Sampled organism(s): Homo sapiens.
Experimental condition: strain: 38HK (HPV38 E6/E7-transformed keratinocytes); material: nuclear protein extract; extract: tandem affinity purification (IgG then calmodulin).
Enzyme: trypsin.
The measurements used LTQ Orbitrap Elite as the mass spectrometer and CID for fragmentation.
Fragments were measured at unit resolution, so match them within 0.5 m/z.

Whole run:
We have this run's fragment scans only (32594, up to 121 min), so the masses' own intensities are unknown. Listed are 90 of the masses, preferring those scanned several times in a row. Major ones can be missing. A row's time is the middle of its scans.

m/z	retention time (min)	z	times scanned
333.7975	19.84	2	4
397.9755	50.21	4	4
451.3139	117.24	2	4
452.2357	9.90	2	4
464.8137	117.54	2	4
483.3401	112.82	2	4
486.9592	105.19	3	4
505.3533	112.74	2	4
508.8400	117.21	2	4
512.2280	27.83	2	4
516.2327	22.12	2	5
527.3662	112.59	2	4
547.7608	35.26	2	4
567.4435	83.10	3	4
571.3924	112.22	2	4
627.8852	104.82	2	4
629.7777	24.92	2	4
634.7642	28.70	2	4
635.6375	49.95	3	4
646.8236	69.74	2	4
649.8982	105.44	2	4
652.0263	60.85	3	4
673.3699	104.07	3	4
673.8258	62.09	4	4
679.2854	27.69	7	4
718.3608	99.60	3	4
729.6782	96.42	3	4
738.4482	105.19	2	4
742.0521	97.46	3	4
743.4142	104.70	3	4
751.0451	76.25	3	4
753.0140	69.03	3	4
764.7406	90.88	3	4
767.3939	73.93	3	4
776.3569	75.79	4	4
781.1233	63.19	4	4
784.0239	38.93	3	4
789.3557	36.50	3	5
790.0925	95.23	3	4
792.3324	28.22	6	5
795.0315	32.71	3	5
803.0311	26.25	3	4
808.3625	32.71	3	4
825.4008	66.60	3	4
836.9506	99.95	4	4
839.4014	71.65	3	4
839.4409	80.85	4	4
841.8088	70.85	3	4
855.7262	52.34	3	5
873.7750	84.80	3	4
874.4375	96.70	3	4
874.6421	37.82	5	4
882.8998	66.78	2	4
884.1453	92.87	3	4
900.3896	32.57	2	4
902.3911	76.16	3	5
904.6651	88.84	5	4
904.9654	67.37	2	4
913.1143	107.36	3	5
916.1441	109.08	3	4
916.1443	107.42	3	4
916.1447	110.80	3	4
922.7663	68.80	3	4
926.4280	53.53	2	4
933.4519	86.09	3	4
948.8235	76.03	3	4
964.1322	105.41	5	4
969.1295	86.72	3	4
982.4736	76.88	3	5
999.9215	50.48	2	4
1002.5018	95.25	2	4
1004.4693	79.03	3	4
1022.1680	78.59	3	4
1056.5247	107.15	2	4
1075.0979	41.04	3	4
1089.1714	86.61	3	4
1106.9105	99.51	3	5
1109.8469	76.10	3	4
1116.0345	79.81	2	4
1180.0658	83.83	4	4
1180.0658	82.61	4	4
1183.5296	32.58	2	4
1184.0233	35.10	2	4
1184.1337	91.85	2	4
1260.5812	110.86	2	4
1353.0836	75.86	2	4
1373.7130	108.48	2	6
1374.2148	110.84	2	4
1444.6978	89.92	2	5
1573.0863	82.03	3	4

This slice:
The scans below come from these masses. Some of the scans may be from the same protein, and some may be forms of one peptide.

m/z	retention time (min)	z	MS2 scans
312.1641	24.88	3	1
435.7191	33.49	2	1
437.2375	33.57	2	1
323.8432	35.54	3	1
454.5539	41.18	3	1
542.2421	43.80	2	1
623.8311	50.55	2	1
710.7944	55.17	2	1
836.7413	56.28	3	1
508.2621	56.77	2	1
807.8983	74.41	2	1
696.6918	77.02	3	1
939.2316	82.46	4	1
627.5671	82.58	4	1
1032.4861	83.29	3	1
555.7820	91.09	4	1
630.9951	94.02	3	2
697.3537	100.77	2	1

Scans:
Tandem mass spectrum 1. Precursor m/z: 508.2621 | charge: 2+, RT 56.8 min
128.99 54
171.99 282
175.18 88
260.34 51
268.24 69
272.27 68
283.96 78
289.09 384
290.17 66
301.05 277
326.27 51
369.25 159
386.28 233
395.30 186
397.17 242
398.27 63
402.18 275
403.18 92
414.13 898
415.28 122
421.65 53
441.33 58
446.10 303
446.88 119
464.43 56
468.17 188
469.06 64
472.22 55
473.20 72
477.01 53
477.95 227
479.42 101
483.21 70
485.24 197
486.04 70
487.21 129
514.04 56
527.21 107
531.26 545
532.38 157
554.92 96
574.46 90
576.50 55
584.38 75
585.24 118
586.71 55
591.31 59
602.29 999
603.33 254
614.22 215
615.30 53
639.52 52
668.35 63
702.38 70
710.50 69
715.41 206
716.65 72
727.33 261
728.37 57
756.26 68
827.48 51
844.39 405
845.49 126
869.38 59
Match: (carb)-QEIAEINR [90%]
Matched peaks:
171.99,b(1)
175.18,y(1)
283.96,b(2)-NH3
289.09,y(2)
301.05,b(2)
386.28,a(3)
397.17,b(3)-NH3
398.27,b(3)-NH3 isotope
402.18,y(3)
403.18,y(3) isotope
414.13,b(3)
415.28,b(3) isotope
468.17,b(4)-NH3
469.06,b(4)-NH3 isotope
485.24,b(4)
531.26,y(4)
532.38,y(4) isotope
585.24,y(5)-NH3
602.29,y(5)
603.33,y(5) isotope
614.22,b(5)
615.30,b(5) isotope
715.41,y(6)
727.33,b(6)
728.37,b(6) isotope
844.39,y(7)
845.49,y(7) isotope

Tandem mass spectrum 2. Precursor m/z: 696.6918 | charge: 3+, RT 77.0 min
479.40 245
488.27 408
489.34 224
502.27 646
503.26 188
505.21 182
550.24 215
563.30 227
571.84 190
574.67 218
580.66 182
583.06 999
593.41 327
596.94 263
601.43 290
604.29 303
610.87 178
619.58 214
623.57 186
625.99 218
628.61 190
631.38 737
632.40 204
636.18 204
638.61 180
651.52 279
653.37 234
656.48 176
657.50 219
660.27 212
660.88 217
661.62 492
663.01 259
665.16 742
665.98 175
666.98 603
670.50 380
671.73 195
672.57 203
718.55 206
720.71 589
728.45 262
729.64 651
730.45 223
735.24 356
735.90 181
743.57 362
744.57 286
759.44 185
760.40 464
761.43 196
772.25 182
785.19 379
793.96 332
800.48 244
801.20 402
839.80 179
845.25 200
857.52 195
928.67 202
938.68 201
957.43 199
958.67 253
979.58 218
Match: YPLLLQSIGQNTEEPTER [99%]
Matched peaks:
502.27,y(4)
503.26,y(4) isotope
631.38,y(5)
632.40,y(5) isotope
665.16,b(12) 2+
728.45,b(6)
729.64,b(13) 2+
760.40,y(6)
761.43,y(6) isotope
793.96,b(14) 2+
928.67,b(8)
957.43,b(17) 2+ or y(8)-H2O

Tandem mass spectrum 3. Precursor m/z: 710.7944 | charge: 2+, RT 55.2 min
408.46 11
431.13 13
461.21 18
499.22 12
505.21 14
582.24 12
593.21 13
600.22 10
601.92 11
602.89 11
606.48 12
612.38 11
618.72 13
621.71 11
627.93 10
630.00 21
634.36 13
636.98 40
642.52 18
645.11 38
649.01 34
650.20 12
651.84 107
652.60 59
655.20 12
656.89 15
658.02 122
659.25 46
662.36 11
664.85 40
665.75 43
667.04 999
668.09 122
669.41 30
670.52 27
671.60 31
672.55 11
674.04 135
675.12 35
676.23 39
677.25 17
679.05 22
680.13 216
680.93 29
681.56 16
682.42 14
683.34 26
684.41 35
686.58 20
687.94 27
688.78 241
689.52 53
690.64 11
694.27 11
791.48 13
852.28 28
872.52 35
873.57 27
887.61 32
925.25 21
Match: no reliable match

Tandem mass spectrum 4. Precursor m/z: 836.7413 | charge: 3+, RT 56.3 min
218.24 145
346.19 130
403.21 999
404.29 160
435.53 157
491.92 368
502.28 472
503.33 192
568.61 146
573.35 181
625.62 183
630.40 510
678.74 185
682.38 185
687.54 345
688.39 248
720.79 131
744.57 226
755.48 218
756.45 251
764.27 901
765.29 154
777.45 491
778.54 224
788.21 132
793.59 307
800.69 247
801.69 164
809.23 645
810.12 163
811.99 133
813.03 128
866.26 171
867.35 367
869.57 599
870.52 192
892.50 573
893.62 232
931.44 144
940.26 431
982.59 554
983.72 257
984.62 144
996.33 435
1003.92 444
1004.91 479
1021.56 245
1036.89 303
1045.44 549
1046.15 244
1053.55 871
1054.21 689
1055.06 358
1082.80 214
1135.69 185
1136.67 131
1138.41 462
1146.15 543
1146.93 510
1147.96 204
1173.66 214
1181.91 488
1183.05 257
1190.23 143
Match: TSRPENAIIYNNNEDFQVGQAK [99%]
Matched peaks:
218.24,y(2)
346.19,y(3)
403.21,y(4)
404.29,y(4) isotope
435.53,b(8) 2+
491.92,b(9) 2+
502.28,y(5)
503.33,y(5) isotope
568.61,y(10) 2+
573.35,b(10) 2+
625.62,y(11) 2+
630.40,y(6)
682.38,y(12) 2+
687.54,b(12) 2+
744.57,b(13) 2+
756.45,b(7)
764.27,y(13) 2+
777.45,y(7)
778.54,y(7) isotope
809.23,b(14) 2+
869.57,b(8)
870.52,b(8) isotope
892.50,y(8)
893.62,y(8) isotope
940.26,b(16) 2+
982.59,b(9)
983.72,b(9) isotope
1003.92,b(17) 2+
1021.56,y(9)
1053.55,b(18) 2+
1082.80,y(19) 2+
1135.69,y(10)
1136.67,y(10) isotope
1146.15,b(20) 2+
1181.91,b(21) 2+

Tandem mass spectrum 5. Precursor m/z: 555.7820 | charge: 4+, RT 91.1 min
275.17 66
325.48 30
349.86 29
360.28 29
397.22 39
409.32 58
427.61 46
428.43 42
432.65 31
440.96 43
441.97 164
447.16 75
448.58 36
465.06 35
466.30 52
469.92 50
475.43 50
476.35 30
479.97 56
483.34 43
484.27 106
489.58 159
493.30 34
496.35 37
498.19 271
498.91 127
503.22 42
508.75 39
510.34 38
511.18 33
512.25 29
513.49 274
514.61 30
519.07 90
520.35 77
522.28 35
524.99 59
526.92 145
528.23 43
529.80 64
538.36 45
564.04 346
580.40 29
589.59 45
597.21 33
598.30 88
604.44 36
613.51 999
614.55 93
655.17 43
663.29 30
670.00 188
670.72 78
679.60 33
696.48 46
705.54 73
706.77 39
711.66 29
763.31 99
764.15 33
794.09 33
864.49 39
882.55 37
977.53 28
Match: EC(cam)HGLVDALVTSINHALDAGK [99%]
Matched peaks:
275.17,y(3)
441.97,b(8) 2+
484.27,b(4)
498.19,b(9) 2+
503.22,y(5)
513.49,y(10) 2+
564.04,y(11) 2+
597.21,b(5)
598.30,b(11) 2+
613.51,y(12) 2+
670.00,y(13) 2+
705.54,y(14) 2+
763.31,y(15) 2+

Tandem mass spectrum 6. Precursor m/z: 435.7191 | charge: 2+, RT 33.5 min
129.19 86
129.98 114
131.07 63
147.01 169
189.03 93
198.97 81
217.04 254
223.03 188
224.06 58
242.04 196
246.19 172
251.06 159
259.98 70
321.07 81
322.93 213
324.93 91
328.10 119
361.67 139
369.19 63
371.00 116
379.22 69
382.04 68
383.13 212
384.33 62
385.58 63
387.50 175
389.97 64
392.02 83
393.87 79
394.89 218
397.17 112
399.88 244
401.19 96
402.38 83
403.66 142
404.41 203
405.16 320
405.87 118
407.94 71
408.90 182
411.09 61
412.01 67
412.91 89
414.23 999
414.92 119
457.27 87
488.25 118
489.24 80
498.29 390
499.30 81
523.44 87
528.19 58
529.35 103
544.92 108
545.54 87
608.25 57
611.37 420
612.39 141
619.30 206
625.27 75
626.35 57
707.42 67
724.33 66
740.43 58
Match: (carb)-SEIDHVK [85%]
Matched peaks:
131.07,b(1)
147.01,y(1)
242.04,b(2)-H2O
246.19,y(2)
259.98,b(2)
383.13,y(3)
488.25,b(4)
498.29,y(4)
499.30,y(4) isotope
608.25,b(5)-NH3
611.37,y(5)
612.39,y(5) isotope
625.27,b(5)
724.33,b(6)
740.43,y(6)

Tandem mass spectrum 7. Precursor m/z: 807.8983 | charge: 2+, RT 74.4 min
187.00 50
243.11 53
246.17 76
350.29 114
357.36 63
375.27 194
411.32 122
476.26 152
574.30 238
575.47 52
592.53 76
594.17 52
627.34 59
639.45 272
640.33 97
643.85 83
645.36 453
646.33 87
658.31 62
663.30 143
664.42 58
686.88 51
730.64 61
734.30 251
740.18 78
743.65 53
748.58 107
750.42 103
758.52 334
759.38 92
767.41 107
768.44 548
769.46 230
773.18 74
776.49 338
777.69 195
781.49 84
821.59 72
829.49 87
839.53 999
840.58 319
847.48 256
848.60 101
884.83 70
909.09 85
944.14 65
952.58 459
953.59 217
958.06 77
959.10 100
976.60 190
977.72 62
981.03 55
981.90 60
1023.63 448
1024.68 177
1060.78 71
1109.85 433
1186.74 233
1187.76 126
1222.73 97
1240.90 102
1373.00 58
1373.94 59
Match: ELGEYALAEYTEVK [99%]
Matched peaks:
243.11,b(2)
246.17,y(2)
357.36,y(3)-H2O
375.27,y(3)
411.32,b(4)-H2O or y(7)-H2O 2+
476.26,y(4)
574.30,b(5)-H2O
575.47,b(5)-H2O isotope
592.53,b(5)
594.17,y(10) 2+
639.45,y(5)
640.33,y(5) isotope
645.36,b(6)-H2O
646.33,b(6)-H2O isotope
658.31,y(11) 2+
663.30,b(6)
664.42,b(6) isotope
686.88,y(12) 2+
743.65,y(13) 2+
750.42,y(6)-H2O
758.52,b(7)-H2O
759.38,b(7)-H2O isotope
768.44,y(6)
769.46,y(6) isotope
776.49,b(7)
821.59,y(7)-H2O
829.49,b(8)-H2O
839.53,y(7)
840.58,y(7) isotope
847.48,b(8)
848.60,b(8) isotope
952.58,y(8)
953.59,y(8) isotope
976.60,b(9)
977.72,b(9) isotope
1023.63,y(9)
1024.68,y(9) isotope
1186.74,y(10)
1187.76,y(10) isotope
1222.73,b(11)-H2O

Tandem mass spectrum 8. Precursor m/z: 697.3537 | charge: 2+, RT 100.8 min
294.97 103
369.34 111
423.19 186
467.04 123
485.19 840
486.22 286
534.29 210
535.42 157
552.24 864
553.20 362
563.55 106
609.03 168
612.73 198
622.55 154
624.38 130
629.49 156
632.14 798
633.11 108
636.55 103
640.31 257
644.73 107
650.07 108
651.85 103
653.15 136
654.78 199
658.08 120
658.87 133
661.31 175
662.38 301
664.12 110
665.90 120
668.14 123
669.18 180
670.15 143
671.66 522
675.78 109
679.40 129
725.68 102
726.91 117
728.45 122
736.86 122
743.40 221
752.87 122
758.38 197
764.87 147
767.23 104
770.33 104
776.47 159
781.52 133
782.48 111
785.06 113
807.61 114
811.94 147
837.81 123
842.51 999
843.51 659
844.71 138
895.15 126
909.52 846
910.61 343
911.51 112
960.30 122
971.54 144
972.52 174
Match: QNLEPLFEQYI [95%]
Matched peaks:
423.19,y(3)
485.19,b(4)
486.22,b(4) isotope
552.24,y(4)
553.20,y(4) isotope
842.51,b(7)
843.51,b(7) isotope
909.52,y(7)
910.61,y(7) isotope
971.54,b(8)

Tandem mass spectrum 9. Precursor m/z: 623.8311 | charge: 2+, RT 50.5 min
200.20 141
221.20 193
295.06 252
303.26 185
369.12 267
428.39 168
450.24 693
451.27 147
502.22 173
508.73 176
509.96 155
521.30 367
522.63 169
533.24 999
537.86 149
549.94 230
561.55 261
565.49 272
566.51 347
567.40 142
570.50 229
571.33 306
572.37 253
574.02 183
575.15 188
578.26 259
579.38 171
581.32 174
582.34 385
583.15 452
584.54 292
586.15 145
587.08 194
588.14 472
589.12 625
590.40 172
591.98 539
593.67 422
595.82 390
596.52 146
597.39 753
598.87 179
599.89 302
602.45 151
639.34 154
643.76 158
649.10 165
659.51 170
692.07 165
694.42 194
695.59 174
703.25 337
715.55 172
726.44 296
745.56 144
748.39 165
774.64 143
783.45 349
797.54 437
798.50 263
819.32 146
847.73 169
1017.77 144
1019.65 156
Match: (cam)-AVEAAQVAFQR [30%]
Matched peaks:
200.20,a(2)
303.26,y(2)
428.39,b(4)
450.24,y(3)
451.27,y(3) isotope
521.30,y(4)
726.44,b(7)
748.39,y(6)
797.54,b(8)
798.50,b(8) isotope
819.32,y(7)
1019.65,y(9)

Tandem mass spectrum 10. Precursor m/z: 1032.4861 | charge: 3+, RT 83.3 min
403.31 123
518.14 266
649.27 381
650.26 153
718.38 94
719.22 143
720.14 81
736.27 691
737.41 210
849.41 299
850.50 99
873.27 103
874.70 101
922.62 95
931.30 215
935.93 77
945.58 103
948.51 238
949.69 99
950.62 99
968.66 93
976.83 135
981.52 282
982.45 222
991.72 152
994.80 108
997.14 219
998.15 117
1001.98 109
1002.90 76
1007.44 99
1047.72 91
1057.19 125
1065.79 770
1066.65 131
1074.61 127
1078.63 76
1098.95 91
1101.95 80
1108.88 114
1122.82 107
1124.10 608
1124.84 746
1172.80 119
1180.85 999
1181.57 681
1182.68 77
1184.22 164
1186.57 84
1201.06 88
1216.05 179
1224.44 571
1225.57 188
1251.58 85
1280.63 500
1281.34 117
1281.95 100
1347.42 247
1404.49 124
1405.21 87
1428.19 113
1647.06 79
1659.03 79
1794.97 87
Match: ALYDAELSQMQTH(cam)ISDTSVVLSMDNNR [30%]; or ALYDAELSQMQTHISD(cam)TSVVLSMDNNR [10%]; or ALYDAELSQM(cam)QTHISDTSVVLSMDNNR [10%]; or ALYDAE(cam)LSQMQTHISDTSVVLSMDNNR [10%]
Matched peaks, assuming the first:
403.31,y(3)
518.14,y(4)
649.27,y(5)
650.26,y(5) isotope
718.38,y(6)-H2O
719.22,y(13) 2+ or y(6)-NH3
736.27,y(6)
737.41,y(6) isotope
849.41,y(7)
850.50,y(7) isotope
873.27,y(15) 2+ or b(15) 2+
931.30,b(16) 2+ or y(8)-NH3
948.51,y(8)
949.69,y(8) isotope
981.52,b(17) 2+
1065.79,b(19)-H2O 2+
1074.61,b(19) 2+
1124.10,b(20) 2+
1180.85,b(21) 2+
1224.44,b(22) 2+
1280.63,b(23)-H2O 2+
1281.95,y(22) 2+
1347.42,b(24) 2+
1404.49,b(25) 2+

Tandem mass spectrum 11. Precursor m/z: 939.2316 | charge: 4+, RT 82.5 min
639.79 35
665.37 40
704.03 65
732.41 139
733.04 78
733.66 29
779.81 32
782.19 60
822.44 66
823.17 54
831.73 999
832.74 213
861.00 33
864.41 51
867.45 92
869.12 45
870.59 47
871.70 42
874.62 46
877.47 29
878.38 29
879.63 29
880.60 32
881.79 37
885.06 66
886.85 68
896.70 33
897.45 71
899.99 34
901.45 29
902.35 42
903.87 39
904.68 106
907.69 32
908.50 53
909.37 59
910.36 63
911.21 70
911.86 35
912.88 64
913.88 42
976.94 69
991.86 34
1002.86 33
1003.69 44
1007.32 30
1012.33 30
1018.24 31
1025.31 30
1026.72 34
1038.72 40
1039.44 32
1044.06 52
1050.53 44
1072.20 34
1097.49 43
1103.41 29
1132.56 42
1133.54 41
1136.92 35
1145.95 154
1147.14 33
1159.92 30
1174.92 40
Match: ILTVEDHYYEGGIGEAVSSAVVGEPGITVTHLAVN(deam)R [35%]; or ILTVEDHYYEGGIGEAVSSAVVGEPGITVTHLAVNR selected as M+1 [20%]
Matched peaks, assuming the first:
867.45,y(17) 2+
1145.95,b(22) 2+

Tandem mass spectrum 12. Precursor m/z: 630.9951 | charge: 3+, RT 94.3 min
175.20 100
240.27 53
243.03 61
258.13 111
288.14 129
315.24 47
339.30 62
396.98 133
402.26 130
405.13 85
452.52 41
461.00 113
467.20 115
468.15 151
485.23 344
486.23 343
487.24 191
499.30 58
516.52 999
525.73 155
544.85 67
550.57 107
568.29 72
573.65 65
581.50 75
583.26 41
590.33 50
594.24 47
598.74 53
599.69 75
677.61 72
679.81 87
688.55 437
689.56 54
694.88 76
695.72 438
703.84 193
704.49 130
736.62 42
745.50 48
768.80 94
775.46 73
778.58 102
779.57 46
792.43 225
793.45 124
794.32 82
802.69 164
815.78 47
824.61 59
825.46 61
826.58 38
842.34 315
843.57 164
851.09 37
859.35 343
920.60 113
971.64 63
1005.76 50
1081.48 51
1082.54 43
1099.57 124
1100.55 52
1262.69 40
Relative to scan 8, this peptide measures about 497.27 Da heavier. The peaks in common include scan 8's b(4), b(7) and b(8). Shifted by that mass: that scan's y(3) to 920.60 (y(7) here).
Match: QNLEPLFEQYINNLR [99%]
Matched peaks:
175.20,y(1)
243.03,b(2)
288.14,y(2)
315.24,y(5) 2+
396.98,y(6) 2+
402.26,y(3)
461.00,y(7) 2+
467.20,b(4)-H2O
468.15,b(4)-NH3
485.23,b(4)
499.30,y(4)-NH3
516.52,y(4)
525.73,y(8) 2+
550.57,b(9) 2+
598.74,y(9) 2+
679.81,b(11)-H2O 2+ or b(11)-NH3 2+
688.55,b(11) 2+
703.84,y(11) 2+
736.62,b(12)-H2O 2+
745.50,b(12) 2+
768.80,y(12) 2+
775.46,y(6)-NH3
792.43,y(6)
793.45,y(6) isotope
802.69,b(13) 2+
842.34,b(7)
859.35,b(14) 2+
920.60,y(7)
971.64,b(8)
1081.48,b(9)-H2O
1099.57,b(9)
1100.55,b(9) isotope
1262.69,b(10)

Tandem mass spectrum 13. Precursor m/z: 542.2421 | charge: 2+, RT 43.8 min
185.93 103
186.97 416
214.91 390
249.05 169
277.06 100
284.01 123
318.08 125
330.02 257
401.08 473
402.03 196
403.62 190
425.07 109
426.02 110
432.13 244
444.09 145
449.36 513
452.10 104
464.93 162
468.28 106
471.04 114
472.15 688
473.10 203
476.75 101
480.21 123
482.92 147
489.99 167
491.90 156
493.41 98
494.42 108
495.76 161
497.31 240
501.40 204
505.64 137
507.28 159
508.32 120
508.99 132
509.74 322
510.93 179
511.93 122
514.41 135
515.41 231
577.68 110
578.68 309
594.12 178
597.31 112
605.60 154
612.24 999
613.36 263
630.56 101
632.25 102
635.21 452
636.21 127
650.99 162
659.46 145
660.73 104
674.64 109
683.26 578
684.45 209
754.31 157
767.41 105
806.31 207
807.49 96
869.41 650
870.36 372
Match: DVDAAYM(cam)NK [60%]; or DVDAAYMNK(cam) [15%]
Matched peaks, assuming the first:
186.97,a(2)
214.91,b(2)
330.02,b(3)
401.08,b(4)
432.13,y(3)-NH3
449.36,y(3)
472.15,b(5)
473.10,b(5) isotope
612.24,y(4)
613.36,y(4) isotope
635.21,b(6)
636.21,b(6) isotope
683.26,y(5)
684.45,y(5) isotope
754.31,y(6)
869.41,y(7)
870.36,y(7) isotope

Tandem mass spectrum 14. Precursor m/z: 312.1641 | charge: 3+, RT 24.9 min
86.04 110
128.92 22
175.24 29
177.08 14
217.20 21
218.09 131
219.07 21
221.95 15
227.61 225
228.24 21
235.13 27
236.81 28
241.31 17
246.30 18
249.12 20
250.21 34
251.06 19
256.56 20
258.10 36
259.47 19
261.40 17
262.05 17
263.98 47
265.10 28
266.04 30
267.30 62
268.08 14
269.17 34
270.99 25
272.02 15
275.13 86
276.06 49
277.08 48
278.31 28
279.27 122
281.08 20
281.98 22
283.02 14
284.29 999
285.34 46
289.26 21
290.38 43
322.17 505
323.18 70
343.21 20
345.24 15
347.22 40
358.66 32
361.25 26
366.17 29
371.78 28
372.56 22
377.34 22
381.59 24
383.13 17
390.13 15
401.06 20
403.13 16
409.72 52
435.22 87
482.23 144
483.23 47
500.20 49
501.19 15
Match: ERDVIM(ox)R [99%]
Matched peaks:
86.04,immonium L/I
175.24,y(1)
218.09,y(3) 2+
322.17,y(2)
435.22,y(3)
482.23,b(4)-H2O
483.23,b(4)-H2O isotope
500.20,b(4)
501.19,b(4) isotope

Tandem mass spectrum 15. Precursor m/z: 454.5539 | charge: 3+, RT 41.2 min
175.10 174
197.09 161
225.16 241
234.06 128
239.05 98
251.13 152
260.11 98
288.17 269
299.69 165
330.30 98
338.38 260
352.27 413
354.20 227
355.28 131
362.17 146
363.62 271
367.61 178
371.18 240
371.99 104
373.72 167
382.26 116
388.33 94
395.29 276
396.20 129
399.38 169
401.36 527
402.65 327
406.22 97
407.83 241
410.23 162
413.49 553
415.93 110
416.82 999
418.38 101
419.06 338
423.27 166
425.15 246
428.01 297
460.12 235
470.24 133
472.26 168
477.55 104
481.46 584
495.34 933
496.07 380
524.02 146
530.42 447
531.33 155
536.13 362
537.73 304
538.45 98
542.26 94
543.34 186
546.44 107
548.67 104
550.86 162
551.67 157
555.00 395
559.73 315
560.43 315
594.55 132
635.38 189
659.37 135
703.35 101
Match: ARAEDC(cam)EELLR [99%]
Matched peaks:
175.10,y(1)
288.17,y(2)
330.30,y(5) 2+
352.27,b(6) 2+
401.36,y(3)
410.23,y(6) 2+ or b(4)-H2O
416.82,b(7) 2+
481.46,b(8) 2+
530.42,y(4)
531.33,y(4) isotope
537.73,b(9) 2+
543.34,b(5)
594.55,b(10) 2+
659.37,y(5)
703.35,b(6)

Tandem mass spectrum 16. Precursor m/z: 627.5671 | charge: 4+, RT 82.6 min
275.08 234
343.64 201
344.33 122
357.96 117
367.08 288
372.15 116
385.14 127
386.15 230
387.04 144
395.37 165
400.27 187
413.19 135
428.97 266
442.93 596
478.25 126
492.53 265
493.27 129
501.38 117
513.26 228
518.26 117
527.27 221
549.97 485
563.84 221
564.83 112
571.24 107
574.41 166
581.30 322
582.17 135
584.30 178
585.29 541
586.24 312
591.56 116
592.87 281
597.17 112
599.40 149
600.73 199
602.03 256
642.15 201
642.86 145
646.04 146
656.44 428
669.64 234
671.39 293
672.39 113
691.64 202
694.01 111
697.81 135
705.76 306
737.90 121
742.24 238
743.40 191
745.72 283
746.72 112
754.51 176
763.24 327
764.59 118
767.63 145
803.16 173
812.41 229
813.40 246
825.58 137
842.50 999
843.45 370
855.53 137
Compared with scan 5, the neutral mass is about 287.14 Da heavier. Shared peaks include scan 5's y(3), y(11) 2+, y(14) 2+ and y(15) 2+. Moved by the same mass, divided by the ion's charge: scan 5's b(8) 2+ to 585.29 (b(10) 2+ here), b(9) 2+ to 642.15 (b(11) 2+ here).
Match: MREC(cam)HGLVDALVTSINHALDAGK [99%]
Matched peaks:
275.08,y(3)
442.93,b(7) 2+
549.97,b(9) 2+
563.84,y(11) 2+
574.41,y(6)
585.29,b(10) 2+
642.15,b(11) 2+
691.64,b(12) 2+
705.76,y(14) 2+
763.24,y(15) 2+
812.41,y(16) 2+
825.58,y(8)

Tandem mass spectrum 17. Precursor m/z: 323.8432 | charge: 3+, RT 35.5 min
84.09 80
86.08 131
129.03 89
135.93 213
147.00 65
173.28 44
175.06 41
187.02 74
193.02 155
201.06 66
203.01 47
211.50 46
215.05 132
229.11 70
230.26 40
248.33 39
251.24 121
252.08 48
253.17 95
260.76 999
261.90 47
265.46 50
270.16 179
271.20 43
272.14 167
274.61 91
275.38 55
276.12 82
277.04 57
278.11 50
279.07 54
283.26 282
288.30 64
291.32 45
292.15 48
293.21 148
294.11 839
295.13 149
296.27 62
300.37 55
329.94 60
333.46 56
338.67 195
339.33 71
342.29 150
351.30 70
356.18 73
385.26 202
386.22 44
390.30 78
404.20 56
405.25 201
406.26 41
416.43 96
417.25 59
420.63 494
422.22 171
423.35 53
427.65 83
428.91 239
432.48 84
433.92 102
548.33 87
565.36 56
Match: LRDYQFK [99%]
Matched peaks:
86.08,immonium L/I
129.03,y(1)-H2O
147.00,y(1)
193.02,b(3) 2+
253.17,b(2)-NH3
270.16,b(2)
274.61,b(4) 2+
276.12,y(2)-H2O
293.21,y(4) 2+
294.11,y(2)
338.67,b(5) 2+
385.26,b(3)
386.22,b(3) isotope
405.25,y(3)-NH3
406.26,y(3)-NH3 isotope
422.22,y(3)
423.35,y(3) isotope
428.91,y(6) 2+
548.33,b(4)

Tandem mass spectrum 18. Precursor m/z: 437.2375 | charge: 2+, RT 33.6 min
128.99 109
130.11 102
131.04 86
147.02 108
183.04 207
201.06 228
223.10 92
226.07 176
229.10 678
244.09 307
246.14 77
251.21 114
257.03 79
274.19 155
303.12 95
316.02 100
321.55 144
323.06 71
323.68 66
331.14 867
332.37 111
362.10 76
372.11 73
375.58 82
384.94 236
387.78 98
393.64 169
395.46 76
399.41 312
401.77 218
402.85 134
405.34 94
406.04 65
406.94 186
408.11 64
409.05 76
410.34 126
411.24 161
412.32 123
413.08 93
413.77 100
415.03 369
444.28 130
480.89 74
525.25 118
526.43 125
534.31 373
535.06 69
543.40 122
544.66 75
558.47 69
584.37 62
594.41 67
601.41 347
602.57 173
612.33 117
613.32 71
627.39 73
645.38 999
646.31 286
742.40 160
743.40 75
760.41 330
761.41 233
Match: IDSNISPK [90%]; or LDSQVSPK [5%]
Matched peaks, assuming the first:
147.02,y(1)
201.06,a(2)
226.07,y(2)-H2O
229.10,b(2)
244.09,y(2)
316.02,b(3)
331.14,y(3)
444.28,y(4)
525.25,b(5)-H2O
543.40,b(5)
612.33,b(6)-H2O
627.39,y(6)-H2O
645.38,y(6)
646.31,y(6) isotope
742.40,y(7)-H2O
760.41,y(7)

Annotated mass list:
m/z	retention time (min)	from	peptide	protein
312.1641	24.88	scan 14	ERDVIM(ox)R	EIF4A1 (or a close relative)
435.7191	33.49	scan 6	(carb)-SEIDHVK	KRT6A (or a close relative)
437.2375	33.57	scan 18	IDSNISPK	ESF1
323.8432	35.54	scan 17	LRDYQFK	ESF1
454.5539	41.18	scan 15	ARAEDC(cam)EELLR	LRCH1
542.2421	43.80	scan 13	DVDAAYM(cam)NK (uncertain)	KRT6A (or a close relative), if the peptide is right
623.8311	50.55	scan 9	(cam)-AVEAAQVAFQR (only a guess)	ALDH1A3, if the peptide is right
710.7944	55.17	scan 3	unlabelled	-
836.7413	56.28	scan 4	TSRPENAIIYNNNEDFQVGQAK	TKT
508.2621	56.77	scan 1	(carb)-QEIAEINR	KRT6A (or a close relative)
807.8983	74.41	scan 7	ELGEYALAEYTEVK	ALDH1A3
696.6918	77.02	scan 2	YPLLLQSIGQNTEEPTER	ARHGEF1
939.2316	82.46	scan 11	ILTVEDHYYEGGIGEAVSSAVVGEPGITVTHLAVN(deam)R (only a guess)	TKT, if the peptide is right
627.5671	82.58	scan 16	MREC(cam)HGLVDALVTSINHALDAGK	PKP3
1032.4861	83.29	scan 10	ALYDAELSQMQTH(cam)ISDTSVVLSMDNNR (only a guess)	KRT6A (or a close relative), if the peptide is right
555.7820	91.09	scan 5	EC(cam)HGLVDALVTSINHALDAGK	PKP3
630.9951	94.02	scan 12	QNLEPLFEQYINNLR	KRT6A (or a close relative)
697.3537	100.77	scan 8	QNLEPLFEQYI	KRT6A (or a close relative)

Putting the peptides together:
- Scans 1, 6, 8 and 12: 4 peptides of Keratin, type II cytoskeletal 6A (KRT6A, P02538). These scans cover residues 208-222, 379-386 and 393-399 of its 564 residues. Each could also come from a close relative. Scans 10 and 13 may belong here too.
- Scans 5 and 16: 2 peptides of Plakophilin-3 (PKP3, Q9Y446). These scans cover residues 496-518 of its 797 residues.
- Scans 17 and 18: 2 peptides of ESF1 homolog (ESF1, Q9H501). These scans cover residues 148-155 and 423-429 of its 851 residues.